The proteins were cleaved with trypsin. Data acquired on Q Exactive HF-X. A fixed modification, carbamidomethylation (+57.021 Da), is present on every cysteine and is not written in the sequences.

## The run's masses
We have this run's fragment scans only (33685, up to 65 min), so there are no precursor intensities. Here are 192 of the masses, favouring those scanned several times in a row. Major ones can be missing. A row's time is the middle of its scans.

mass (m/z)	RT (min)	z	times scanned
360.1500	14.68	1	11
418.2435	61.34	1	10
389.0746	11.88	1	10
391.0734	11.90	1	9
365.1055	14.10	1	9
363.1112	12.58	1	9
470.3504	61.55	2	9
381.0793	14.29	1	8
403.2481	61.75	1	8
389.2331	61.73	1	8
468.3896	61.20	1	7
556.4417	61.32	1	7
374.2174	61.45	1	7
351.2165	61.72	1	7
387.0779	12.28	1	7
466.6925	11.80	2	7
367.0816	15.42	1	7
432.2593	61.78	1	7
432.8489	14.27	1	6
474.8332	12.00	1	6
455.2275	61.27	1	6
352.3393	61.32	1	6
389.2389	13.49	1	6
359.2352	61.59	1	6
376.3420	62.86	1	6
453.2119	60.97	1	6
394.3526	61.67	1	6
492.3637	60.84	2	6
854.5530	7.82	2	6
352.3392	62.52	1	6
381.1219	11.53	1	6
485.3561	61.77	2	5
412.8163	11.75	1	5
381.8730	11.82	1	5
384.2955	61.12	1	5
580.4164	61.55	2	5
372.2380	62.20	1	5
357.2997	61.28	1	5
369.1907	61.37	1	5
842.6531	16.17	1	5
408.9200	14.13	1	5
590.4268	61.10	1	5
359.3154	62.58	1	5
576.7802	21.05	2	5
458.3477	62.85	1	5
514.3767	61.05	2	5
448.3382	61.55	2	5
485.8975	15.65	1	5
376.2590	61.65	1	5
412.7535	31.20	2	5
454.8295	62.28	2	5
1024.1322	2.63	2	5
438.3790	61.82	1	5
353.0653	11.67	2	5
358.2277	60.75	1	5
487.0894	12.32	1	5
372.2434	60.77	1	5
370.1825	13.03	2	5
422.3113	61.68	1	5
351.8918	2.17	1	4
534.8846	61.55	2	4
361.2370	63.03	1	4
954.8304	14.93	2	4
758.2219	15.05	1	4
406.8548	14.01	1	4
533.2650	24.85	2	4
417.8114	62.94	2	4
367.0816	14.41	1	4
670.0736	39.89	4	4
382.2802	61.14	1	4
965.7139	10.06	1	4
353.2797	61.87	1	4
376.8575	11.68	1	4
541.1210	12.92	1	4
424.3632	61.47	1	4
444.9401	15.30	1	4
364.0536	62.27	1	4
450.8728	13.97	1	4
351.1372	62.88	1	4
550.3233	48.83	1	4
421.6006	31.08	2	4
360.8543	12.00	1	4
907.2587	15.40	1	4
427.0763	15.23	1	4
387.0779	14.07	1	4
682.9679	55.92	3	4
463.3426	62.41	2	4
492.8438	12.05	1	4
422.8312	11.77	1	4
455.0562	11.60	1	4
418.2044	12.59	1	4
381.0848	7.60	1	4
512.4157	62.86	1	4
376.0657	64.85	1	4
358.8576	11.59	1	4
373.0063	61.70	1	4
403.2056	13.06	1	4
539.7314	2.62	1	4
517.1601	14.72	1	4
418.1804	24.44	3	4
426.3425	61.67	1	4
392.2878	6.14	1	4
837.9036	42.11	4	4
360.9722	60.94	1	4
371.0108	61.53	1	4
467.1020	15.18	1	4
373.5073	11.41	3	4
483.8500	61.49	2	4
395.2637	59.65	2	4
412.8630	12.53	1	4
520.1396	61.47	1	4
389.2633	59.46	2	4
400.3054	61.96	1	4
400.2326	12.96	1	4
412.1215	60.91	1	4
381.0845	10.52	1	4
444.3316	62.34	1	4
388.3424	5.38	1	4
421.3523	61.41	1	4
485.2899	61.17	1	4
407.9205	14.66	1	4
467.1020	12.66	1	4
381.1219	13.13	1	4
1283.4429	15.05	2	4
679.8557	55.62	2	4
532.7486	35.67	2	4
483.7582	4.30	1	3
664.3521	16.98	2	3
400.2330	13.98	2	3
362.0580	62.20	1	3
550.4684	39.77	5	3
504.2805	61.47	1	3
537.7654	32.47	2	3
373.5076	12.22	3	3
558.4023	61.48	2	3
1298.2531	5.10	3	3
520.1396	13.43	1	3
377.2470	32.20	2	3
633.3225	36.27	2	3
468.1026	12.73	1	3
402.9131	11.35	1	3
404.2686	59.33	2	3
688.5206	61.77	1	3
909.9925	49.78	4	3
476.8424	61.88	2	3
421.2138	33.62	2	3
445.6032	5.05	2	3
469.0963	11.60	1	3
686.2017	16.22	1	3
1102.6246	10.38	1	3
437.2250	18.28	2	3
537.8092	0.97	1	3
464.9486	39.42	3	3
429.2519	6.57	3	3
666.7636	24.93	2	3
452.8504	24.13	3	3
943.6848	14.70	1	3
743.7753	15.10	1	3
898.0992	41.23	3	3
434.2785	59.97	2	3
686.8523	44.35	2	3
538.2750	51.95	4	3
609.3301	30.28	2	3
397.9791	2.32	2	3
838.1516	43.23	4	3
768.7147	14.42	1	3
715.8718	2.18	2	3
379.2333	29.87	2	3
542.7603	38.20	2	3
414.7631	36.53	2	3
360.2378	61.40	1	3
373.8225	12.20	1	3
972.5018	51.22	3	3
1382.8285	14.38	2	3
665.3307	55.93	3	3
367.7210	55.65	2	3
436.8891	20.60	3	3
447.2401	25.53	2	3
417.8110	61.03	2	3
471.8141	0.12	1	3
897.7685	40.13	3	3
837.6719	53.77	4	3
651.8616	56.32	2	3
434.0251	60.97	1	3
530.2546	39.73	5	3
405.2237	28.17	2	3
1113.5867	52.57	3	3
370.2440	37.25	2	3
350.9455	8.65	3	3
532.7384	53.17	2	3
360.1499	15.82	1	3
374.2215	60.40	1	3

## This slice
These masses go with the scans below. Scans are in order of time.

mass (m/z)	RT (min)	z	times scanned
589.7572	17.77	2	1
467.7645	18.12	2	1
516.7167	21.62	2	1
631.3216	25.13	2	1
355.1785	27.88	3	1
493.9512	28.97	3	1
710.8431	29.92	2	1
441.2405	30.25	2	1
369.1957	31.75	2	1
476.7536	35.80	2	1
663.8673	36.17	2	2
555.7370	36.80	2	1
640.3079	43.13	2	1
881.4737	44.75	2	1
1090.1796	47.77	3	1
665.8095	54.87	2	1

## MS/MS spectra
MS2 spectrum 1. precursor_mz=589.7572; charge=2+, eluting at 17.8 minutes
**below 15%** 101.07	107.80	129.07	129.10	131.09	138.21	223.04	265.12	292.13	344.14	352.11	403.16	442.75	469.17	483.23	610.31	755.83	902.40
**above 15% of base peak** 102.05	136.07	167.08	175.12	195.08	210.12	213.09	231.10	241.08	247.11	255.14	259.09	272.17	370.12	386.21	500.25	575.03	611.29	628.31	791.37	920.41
Putative peptide: EEEYQNNPR - 0.99
Assigned peaks:
| m/z | ion |
|---|---|
| 101.07 | imm Q |
| 102.05 | a1 |
| 136.07 | imm Y |
| 175.12 | y1 |
| 231.10 | a2 |
| 241.08 | b2-H2O |
| 255.14 | y2-NH3 |
| 259.09 | b2 |
| 272.17 | y2 |
| 292.13 | YQ internal |
| 370.12 | b3-H2O |
| 386.21 | y3 |
| 483.23 | y4-NH3 |
| 500.25 | y4 |
| 611.29 | y5-NH3 |
| 628.31 | y5 |
| 791.37 | y6 |
| 902.40 | y7-H2O |
| 920.41 | y7 |

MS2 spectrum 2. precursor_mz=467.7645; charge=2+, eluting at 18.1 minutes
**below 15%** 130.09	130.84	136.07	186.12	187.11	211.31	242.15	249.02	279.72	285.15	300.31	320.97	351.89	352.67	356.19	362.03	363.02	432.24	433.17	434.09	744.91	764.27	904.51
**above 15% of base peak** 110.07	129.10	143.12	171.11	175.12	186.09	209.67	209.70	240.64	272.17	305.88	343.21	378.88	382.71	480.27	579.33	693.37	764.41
Putative peptide: AVANVHAPR - 0.99
Assigned peaks:
| m/z | ion |
|---|---|
| 110.07 | imm H |
| 143.12 | a2 |
| 171.11 | b2 |
| 175.12 | y1 |
| 186.09 | AN internal |
| 240.64 | y4++ |
| 242.15 | b3 |
| 272.17 | y2 |
| 285.15 | VAN internal |
| 343.21 | y3 |
| 356.19 | b4 |
| 382.71 | y7++ |
| 432.24 | y8++ |
| 480.27 | y4 |
| 579.33 | y5 |
| 693.37 | y6 |
| 764.41 | y7 |

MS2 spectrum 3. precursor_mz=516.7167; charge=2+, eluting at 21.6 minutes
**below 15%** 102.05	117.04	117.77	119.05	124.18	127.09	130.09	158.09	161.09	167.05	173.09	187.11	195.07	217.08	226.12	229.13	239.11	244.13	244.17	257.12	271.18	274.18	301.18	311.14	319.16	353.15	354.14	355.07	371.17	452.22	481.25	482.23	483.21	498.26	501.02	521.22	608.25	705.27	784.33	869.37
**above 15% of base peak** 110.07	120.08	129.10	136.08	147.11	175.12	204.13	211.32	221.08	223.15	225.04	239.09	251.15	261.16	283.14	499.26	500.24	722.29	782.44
Putative peptide: YFNSSDDGK - 0.99
Assigned peaks:
| m/z | ion |
|---|---|
| 120.08 | imm F |
| 129.10 | y1-H2O |
| 130.09 | y1-NH3 |
| 136.08 | imm Y |
| 147.11 | y1 |
| 187.11 | y2-NH3 |
| 204.13 | y2 |
| 283.14 | a2 |
| 311.14 | b2 |
| 319.16 | y3 |
| 521.22 | y5 |
| 608.25 | y6 |
| 705.27 | y7-NH3 |
| 722.29 | y7 |

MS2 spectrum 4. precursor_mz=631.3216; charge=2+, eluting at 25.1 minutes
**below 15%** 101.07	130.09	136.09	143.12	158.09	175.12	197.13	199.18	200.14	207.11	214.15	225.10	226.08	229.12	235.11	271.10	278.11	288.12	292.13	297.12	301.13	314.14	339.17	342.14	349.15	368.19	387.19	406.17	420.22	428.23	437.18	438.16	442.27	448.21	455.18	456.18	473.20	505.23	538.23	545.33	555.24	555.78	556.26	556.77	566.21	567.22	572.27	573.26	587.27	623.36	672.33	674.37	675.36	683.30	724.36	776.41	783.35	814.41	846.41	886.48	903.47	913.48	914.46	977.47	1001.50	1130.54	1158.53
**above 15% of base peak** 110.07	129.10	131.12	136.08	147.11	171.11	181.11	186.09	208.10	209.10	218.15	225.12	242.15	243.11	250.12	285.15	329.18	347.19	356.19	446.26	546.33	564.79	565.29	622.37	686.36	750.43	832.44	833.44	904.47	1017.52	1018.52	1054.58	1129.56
Putative peptide: VANYQPM(ox)PVAR - 0.90
Assigned peaks:
| m/z | ion |
|---|---|
| 101.07 | imm Q |
| 136.08 | imm Y |
| 143.12 | a2 |
| 158.09 | y1-NH3 |
| 171.11 | b2 |
| 175.12 | y1 |
| 285.15 | b3 |
| 420.22 | a4 |
| 442.27 | y4 |
| 448.21 | b4 |
| 573.26 | y10-NH3++ |
| 622.37 | y6-CH4SO |
| 686.36 | y6 |
| 814.41 | y7 |
| 913.48 | y8-CH4SO |
| 977.47 | y8 |

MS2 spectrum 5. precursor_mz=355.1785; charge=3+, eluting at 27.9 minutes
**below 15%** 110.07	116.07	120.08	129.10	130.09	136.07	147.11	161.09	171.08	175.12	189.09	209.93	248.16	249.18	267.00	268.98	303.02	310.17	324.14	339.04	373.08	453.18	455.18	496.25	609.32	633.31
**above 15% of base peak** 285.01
Putative peptide: LSTEHWYK - 0.90
Assigned peaks:
| m/z | ion |
|---|---|
| 110.07 | imm H |
| 129.10 | y1-H2O |
| 130.09 | y1-NH3 |
| 136.07 | imm Y |
| 147.11 | y1 |
| 310.17 | y2 |
| 496.25 | y3 |
| 633.31 | y4 |

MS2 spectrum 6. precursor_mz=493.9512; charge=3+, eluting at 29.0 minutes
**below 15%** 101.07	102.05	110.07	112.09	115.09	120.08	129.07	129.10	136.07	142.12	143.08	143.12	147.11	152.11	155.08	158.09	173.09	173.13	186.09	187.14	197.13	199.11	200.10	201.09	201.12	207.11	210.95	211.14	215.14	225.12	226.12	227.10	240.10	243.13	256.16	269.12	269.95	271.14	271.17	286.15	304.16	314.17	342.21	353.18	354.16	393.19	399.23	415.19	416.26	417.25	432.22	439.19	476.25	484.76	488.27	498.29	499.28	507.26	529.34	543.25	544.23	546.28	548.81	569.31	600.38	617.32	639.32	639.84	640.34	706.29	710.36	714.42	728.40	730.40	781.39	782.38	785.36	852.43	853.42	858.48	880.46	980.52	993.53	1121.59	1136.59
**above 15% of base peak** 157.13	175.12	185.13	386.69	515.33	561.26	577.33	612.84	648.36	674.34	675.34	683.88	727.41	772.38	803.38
Putative peptide: IAAAGVNRPDVLQR - 0.99
Assigned peaks:
| m/z | ion |
|---|---|
| 101.07 | imm Q |
| 112.09 | imm R-NH3 |
| 115.09 | AA-CO internal |
| 129.07 | AG internal |
| 143.08 | AA internal |
| 157.13 | a2 |
| 158.09 | y1-NH3 |
| 175.12 | y1 |
| 185.13 | b2 |
| 200.10 | AAG internal |
| 256.16 | b3 |
| 271.14 | GVN internal |
| 286.15 | y2-NH3 |
| 399.23 | y3-NH3 |
| 416.26 | y3 |
| 488.27 | parent-NH3+++ |
| 499.28 | y8++ |
| 515.33 | y4 |
| 548.81 | y9++ |
| 577.33 | y10++ |
| 612.84 | y11++ |
| 639.84 | y12-NH3++ |
| 648.36 | y12++ |
| 683.88 | y13++ |
| 727.41 | y6 |
| 980.52 | y8-NH3 |

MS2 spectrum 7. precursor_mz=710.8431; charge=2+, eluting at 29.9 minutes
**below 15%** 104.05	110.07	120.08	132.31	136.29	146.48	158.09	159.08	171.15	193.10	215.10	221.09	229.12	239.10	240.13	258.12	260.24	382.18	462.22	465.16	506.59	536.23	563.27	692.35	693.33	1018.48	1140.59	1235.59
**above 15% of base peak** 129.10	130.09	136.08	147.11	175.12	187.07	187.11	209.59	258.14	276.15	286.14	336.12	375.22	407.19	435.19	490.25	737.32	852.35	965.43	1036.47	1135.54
Putative peptide: GEVVALDSSTGEEK - 0.99
Assigned peaks:
| m/z | ion |
|---|---|
| 129.10 | y1-H2O |
| 130.09 | y1-NH3 |
| 147.11 | y1 |
| 159.08 | a2 |
| 187.07 | b2 |
| 229.12 | EV internal |
| 258.14 | a3 |
| 276.15 | y2 |
| 286.14 | b3 |
| 462.22 | y4 |
| 563.27 | y5 |
| 737.32 | y7 |
| 852.35 | y8 |
| 965.43 | y9 |
| 1018.48 | y10-H2O |
| 1036.47 | y10 |
| 1135.54 | y11 |

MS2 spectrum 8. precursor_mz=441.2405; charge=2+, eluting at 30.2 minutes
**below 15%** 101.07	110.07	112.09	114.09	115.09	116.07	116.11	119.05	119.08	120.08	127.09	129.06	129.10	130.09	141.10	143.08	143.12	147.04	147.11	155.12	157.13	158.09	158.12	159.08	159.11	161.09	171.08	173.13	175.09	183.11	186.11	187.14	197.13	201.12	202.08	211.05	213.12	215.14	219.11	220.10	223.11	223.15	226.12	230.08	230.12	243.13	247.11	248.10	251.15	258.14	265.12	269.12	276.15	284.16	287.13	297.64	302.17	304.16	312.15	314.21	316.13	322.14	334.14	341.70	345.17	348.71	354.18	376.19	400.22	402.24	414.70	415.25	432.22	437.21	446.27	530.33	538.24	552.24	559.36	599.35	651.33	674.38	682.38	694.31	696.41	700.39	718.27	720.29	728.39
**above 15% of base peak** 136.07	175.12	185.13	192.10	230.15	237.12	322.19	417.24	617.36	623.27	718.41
Putative peptide: YTSLIER - 0.99
Assigned peaks:
| m/z | ion |
|---|---|
| 112.09 | imm R-NH3 |
| 136.07 | imm Y |
| 158.09 | y1-NH3 |
| 173.13 | SL-CO internal |
| 175.12 | y1 |
| 183.11 | SL-H2O internal |
| 201.12 | SL internal |
| 215.14 | IE-CO internal |
| 237.12 | a2 |
| 243.13 | IE internal |
| 247.11 | b2-H2O |
| 265.12 | b2 |
| 284.16 | TSL-H2O internal |
| 287.13 | y2-NH3 |
| 302.17 | TSL internal |
| 304.16 | y2 |
| 314.21 | SLI internal |
| 334.14 | b3-H2O |
| 400.22 | y3-NH3 |
| 415.25 | TSLI internal |
| 417.24 | y3 |
| 530.33 | y4 |
| 599.35 | y5-H2O |
| 617.36 | y5 |
| 700.39 | y6-H2O |
| 718.41 | y6 |

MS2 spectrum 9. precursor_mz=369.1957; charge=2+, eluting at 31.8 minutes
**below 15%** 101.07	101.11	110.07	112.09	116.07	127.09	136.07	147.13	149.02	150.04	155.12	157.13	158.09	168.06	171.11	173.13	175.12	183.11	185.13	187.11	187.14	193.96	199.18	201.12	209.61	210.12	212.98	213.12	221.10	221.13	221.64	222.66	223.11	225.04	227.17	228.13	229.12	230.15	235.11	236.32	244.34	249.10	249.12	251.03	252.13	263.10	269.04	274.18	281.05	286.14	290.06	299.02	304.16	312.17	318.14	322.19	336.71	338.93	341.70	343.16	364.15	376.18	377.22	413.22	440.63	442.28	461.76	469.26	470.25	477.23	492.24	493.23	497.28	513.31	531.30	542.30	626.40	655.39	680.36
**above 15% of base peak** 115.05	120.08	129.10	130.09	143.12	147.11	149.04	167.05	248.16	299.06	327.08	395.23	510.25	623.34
Putative peptide: GGLSFEK - 0.40
Assigned peaks:
| m/z | ion |
|---|---|
| 101.11 | imm K |
| 115.05 | b2 |
| 120.08 | imm F |
| 129.10 | y1-H2O |
| 130.09 | y1-NH3 |
| 147.11 | y1 |
| 210.12 | b3-H2O |
| 228.13 | b3 |
| 312.17 | y5++ |
| 364.15 | SFE internal |
| 477.23 | LSFE internal |
| 492.24 | y4-H2O |
| 493.23 | y4-NH3 |
| 510.25 | y4 |
| 623.34 | y5 |
| 680.36 | y6 |

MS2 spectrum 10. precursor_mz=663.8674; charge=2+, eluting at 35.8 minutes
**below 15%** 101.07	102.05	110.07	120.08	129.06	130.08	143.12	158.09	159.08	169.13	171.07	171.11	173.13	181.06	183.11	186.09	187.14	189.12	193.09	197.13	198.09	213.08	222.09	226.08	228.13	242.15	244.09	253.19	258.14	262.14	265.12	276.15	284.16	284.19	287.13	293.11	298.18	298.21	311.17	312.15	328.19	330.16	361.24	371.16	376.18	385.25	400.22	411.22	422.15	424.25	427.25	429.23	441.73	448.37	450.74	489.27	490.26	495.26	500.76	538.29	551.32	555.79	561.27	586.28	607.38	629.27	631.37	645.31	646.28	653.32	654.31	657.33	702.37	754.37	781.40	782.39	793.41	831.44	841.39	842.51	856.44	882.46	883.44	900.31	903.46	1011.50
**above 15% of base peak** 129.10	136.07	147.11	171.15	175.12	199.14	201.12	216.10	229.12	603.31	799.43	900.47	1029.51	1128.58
Putative peptide: VVVETPVNLNDK - 0.99
Assigned peaks:
| m/z | ion |
|---|---|
| 102.05 | imm E |
| 129.10 | y1-H2O |
| 130.08 | y1-NH3 |
| 147.11 | y1 |
| 169.13 | PV-CO internal |
| 171.15 | a2 |
| 197.13 | PV internal |
| 199.14 | b2 |
| 201.12 | VE-CO internal |
| 228.13 | NL internal |
| 229.12 | VE internal |
| 262.14 | y2 |
| 298.18 | TPV internal |
| 298.21 | b3 |
| 311.17 | PVN internal |
| 312.15 | VET-H2O internal |
| 328.19 | VVE internal |
| 330.16 | VET internal |
| 376.18 | y3 |
| 400.22 | y7++ |
| 424.25 | PVNL internal |
| 427.25 | b4 |
| 429.23 | VVET internal |
| 441.73 | y8-H2O++ |
| 450.74 | y8++ |
| 489.27 | y4 |
| 538.29 | PVNLN internal |
| 555.79 | y10-H2O++ |
| 586.28 | y5-NH3 |
| 603.31 | y5 |
| 653.32 | PVNLND internal |
| 702.37 | y6 |
| 799.43 | y7 |
| 882.46 | y8-H2O |
| 883.44 | y8-NH3 |
| 900.47 | y8 |
| 1011.50 | y9-H2O |
| 1029.51 | y9 |
| 1128.58 | y10 |

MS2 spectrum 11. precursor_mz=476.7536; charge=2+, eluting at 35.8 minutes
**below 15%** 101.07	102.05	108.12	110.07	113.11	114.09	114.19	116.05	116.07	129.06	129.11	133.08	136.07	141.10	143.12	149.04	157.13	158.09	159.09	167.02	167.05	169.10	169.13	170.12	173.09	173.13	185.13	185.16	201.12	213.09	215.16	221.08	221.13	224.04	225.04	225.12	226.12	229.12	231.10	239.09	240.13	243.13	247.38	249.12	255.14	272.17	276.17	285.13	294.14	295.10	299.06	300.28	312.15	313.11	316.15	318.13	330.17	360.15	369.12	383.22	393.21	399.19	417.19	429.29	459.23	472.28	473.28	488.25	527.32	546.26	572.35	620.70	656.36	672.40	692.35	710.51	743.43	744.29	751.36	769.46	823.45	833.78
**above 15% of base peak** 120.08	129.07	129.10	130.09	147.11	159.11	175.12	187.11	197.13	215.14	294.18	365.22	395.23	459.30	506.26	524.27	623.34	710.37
Putative peptide: EISVETFK - 0.99
Assigned peaks:
| m/z | ion |
|---|---|
| 102.05 | a1 |
| 120.08 | imm F |
| 129.10 | y1-H2O |
| 130.09 | y1-NH3 |
| 147.11 | y1 |
| 159.11 | SV-CO internal |
| 169.10 | SV-H2O internal |
| 173.13 | IS-CO internal |
| 187.11 | SV internal |
| 201.12 | IS internal |
| 213.09 | ET-H2O internal |
| 215.14 | a2 |
| 221.13 | TF-CO internal |
| 225.12 | b2-H2O |
| 226.12 | b2-H2O 13C |
| 229.12 | VE internal |
| 231.10 | ET internal |
| 243.13 | b2 |
| 249.12 | TF internal |
| 276.17 | y2-H2O |
| 294.18 | y2 |
| 312.15 | b3-H2O |
| 316.15 | SVE internal |
| 330.17 | b3 |
| 395.23 | y3 |
| 506.26 | y4-H2O |
| 524.27 | y4 |
| 623.34 | y5 |
| 692.35 | y6-H2O |
| 710.37 | y6 |
| 823.45 | y7 |

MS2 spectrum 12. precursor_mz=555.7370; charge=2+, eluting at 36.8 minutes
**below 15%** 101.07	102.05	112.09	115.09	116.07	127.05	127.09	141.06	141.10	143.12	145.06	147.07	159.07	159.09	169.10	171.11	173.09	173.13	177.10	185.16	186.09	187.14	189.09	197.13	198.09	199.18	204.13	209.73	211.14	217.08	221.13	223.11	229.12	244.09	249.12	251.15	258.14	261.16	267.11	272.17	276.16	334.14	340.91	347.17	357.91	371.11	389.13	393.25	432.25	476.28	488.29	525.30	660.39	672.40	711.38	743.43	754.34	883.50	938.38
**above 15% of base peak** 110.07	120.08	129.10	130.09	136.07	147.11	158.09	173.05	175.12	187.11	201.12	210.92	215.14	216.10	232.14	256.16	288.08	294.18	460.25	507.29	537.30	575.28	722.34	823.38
Putative peptide: DGDTFDIDGR - 0.99
Assigned peaks:
| m/z | ion |
|---|---|
| 112.09 | imm R-NH3 |
| 120.08 | imm F |
| 145.06 | a2 |
| 158.09 | y1-NH3 |
| 173.05 | b2 |
| 175.12 | y1 |
| 232.14 | y2 |
| 288.08 | b3 |
| 347.17 | y3 |
| 371.11 | b4-H2O |
| 389.13 | b4 |
| 460.25 | y4 |
| 575.28 | y5 |
| 722.34 | y6 |

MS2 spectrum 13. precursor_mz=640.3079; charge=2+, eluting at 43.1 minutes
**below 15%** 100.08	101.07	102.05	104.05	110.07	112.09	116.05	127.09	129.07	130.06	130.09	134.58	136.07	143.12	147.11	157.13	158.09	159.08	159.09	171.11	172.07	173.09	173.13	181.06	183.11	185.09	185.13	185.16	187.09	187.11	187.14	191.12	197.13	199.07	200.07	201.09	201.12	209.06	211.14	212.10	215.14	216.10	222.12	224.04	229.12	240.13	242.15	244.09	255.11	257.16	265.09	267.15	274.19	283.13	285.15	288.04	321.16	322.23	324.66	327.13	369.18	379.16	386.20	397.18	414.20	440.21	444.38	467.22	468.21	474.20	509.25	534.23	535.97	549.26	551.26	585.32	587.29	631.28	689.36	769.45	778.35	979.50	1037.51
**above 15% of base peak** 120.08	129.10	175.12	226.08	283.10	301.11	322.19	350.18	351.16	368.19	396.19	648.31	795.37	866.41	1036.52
Putative peptide: ENGIAFPNDFR - 0.99
Assigned peaks:
| m/z | ion |
|---|---|
| 102.05 | a1 |
| 112.09 | imm R-NH3 |
| 120.08 | imm F |
| 143.12 | GI-CO internal |
| 157.13 | IA-CO internal |
| 158.09 | y1-NH3 |
| 171.11 | GI internal |
| 172.07 | NG internal |
| 175.12 | y1 |
| 185.13 | IA internal |
| 212.10 | PN internal |
| 216.10 | a2 |
| 226.08 | b2-H2O |
| 242.15 | GIA internal |
| 244.09 | b2 |
| 283.10 | b3-H2O |
| 285.15 | NGI internal |
| 301.11 | b3 |
| 322.19 | y2 |
| 324.66 | y5++ |
| 327.13 | PND internal |
| 386.20 | a4 |
| 396.19 | b4-H2O |
| 414.20 | b4 |
| 467.22 | b5-H2O |
| 474.20 | FPND internal |
| 534.23 | y4-NH3 |
| 551.26 | y4 |
| 631.28 | y5-NH3 |
| 648.31 | y5 |
| 778.35 | y6-NH3 |
| 795.37 | y6 |
| 866.41 | y7 |
| 979.50 | y8 |
| 1036.52 | y9 |

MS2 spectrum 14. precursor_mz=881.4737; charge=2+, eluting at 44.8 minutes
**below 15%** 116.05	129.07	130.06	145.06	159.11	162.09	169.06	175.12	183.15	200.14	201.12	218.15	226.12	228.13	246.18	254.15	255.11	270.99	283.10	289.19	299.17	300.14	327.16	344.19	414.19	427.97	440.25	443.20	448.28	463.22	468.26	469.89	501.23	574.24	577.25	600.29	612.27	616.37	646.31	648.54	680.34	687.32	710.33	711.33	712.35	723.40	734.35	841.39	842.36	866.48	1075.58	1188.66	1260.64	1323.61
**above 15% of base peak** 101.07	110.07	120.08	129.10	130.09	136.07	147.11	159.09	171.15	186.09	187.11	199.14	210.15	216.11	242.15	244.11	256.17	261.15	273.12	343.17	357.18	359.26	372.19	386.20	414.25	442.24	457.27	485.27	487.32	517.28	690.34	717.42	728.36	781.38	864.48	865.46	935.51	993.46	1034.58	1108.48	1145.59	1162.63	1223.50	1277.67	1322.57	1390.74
Putative peptide: VSGQIDQVAFTEGALVK - 0.99
Assigned peaks:
| m/z | ion |
|---|---|
| 101.07 | imm Q |
| 120.08 | imm F |
| 129.10 | y1-H2O |
| 130.09 | y1-NH3 |
| 147.11 | y1 |
| 159.11 | a2 |
| 187.11 | b2 |
| 226.12 | b3-H2O |
| 242.15 | GAL internal |
| 246.18 | y2 |
| 255.11 | SGQ-H2O internal |
| 273.12 | SGQ internal |
| 299.17 | GQI internal |
| 357.18 | QID internal |
| 359.26 | y3 |
| 372.19 | b4 |
| 386.20 | SGQI internal |
| 414.19 | GQID internal |
| 457.27 | a5 |
| 468.26 | y9++ |
| 485.27 | b5 |
| 487.32 | y5 |
| 600.29 | b6 |
| 616.37 | y6 |
| 710.33 | b7-H2O |
| 711.33 | b7-NH3 |
| 717.42 | y7 |
| 728.36 | b7 |
| 864.48 | y8 |
| 935.51 | y9 |
| 1034.58 | y10 |
| 1145.59 | y11-NH3 |
| 1162.63 | y11 |
| 1260.64 | y12-NH3 |
| 1277.67 | y12 |
| 1390.74 | y13 |
Looks chimeric with: VVGWVDDPDTYPMAAK/2 at m/z 882.42, with b2 199.14, y2 218.15, b3 256.17, y3 289.19, b4 442.24, y5 517.28, y6 680.34, y7 781.38, y9 993.46, y10 1108.48

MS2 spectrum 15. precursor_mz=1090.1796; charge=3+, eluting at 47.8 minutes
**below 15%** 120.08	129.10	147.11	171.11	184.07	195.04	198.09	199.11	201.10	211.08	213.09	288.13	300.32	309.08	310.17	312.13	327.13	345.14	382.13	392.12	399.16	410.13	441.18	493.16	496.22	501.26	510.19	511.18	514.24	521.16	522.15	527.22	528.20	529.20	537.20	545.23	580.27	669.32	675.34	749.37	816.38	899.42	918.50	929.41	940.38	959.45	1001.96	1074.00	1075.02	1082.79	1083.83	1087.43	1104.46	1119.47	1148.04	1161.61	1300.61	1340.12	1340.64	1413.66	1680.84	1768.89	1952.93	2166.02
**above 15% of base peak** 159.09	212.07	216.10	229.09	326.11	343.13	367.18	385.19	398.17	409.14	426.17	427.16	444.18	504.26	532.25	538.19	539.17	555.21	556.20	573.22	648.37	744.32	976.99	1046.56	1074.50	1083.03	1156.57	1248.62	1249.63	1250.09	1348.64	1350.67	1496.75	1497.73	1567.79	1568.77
Putative peptide: NNNTEPTWFPDGQSLAFTSDQGGRPQIYK - 0.99
Assigned peaks:
| m/z | ion |
|---|---|
| 120.08 | imm F |
| 129.10 | y1-H2O |
| 147.11 | y1 |
| 159.09 | imm W |
| 171.11 | PT-CO internal |
| 198.09 | NT-H2O internal |
| 199.11 | PT internal |
| 201.10 | a2 |
| 211.08 | b2-H2O |
| 212.07 | b2-NH3 |
| 213.09 | PD internal |
| 216.10 | NT internal |
| 229.09 | b2 |
| 288.13 | TW internal |
| 310.17 | y2 |
| 326.11 | b3-NH3 |
| 327.13 | NTE-H2O internal |
| 343.13 | b3 |
| 345.14 | NTE internal |
| 367.18 | PTW-H2O internal |
| 385.19 | PTW internal |
| 398.17 | PDGQ internal |
| 426.17 | b4-H2O |
| 427.16 | b4-NH3 |
| 444.18 | b4 |
| 532.25 | PTWF internal |
| 545.23 | a5 |
| 555.21 | b5-H2O |
| 556.20 | b5-NH3 |
| 573.22 | b5 |
| 648.37 | y5 |
| 675.34 | y12++ |
| 918.50 | y8 |
| 940.38 | b8-NH3 |
| 976.99 | y18++ |
| 1046.56 | y9 |
| 1074.00 | y20-H2O++ |
| 1074.50 | y20-NH3++ |
| 1083.03 | y20++ |
| 1087.43 | b9-NH3 |
| 1104.46 | b9 |
| 1148.04 | y21-NH3++ |
| 1156.57 | y21++ |
| 1161.61 | y10 |
| 1248.62 | y11 |
| 1249.63 | y22++ |
| 1340.12 | y24-NH3++ |
| 1348.64 | y24++ |
| 1496.75 | y13 |
| 1567.79 | y14 |
| 1568.77 | y28-H2O++ |
| 1680.84 | y15 |

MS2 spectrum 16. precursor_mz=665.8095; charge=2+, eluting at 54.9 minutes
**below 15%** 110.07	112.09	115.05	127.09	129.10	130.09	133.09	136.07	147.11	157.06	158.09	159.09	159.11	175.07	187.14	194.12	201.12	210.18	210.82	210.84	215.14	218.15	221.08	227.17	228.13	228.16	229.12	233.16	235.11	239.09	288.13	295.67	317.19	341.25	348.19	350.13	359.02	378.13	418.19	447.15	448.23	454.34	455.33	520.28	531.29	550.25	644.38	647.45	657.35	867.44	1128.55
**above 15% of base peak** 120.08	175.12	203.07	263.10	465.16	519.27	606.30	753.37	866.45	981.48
Putative peptide: SDFDIFSAMAAR - 0.99
Assigned peaks:
| m/z | ion |
|---|---|
| 112.09 | imm R-NH3 |
| 120.08 | imm F |
| 158.09 | y1-NH3 |
| 175.07 | a2 |
| 175.12 | y1 |
| 201.12 | DI-CO internal |
| 203.07 | b2 |
| 229.12 | DI internal |
| 235.11 | FS internal |
| 263.10 | DF internal |
| 317.19 | y3 |
| 348.19 | IFS internal |
| 350.13 | b3 |
| 378.13 | DFD internal |
| 447.15 | b4-H2O |
| 448.23 | y4 |
| 465.16 | b4 |
| 519.27 | y5 |
| 606.30 | y6 |
| 753.37 | y7 |
| 866.45 | y8 |
| 981.48 | y9 |
| 1128.55 | y10 |

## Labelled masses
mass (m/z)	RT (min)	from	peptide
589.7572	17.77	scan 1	EEEYQNNPR
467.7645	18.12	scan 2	AVANVHAPR
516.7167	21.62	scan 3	YFNSSDDGK
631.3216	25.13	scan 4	VANYQPM(ox)PVAR
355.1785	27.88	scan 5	LSTEHWYK
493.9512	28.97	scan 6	IAAAGVNRPDVLQR
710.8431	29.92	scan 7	GEVVALDSSTGEEK
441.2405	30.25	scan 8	YTSLIER
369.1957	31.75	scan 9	GGLSFEK (only a guess)
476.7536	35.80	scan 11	EISVETFK
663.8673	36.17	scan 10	VVVETPVNLNDK
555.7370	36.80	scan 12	DGDTFDIDGR
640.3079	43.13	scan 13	ENGIAFPNDFR
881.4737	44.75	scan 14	VSGQIDQVAFTEGALVK
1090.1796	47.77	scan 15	NNNTEPTWFPDGQSLAFTSDQGGRPQIYK
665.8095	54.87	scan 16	SDFDIFSAMAAR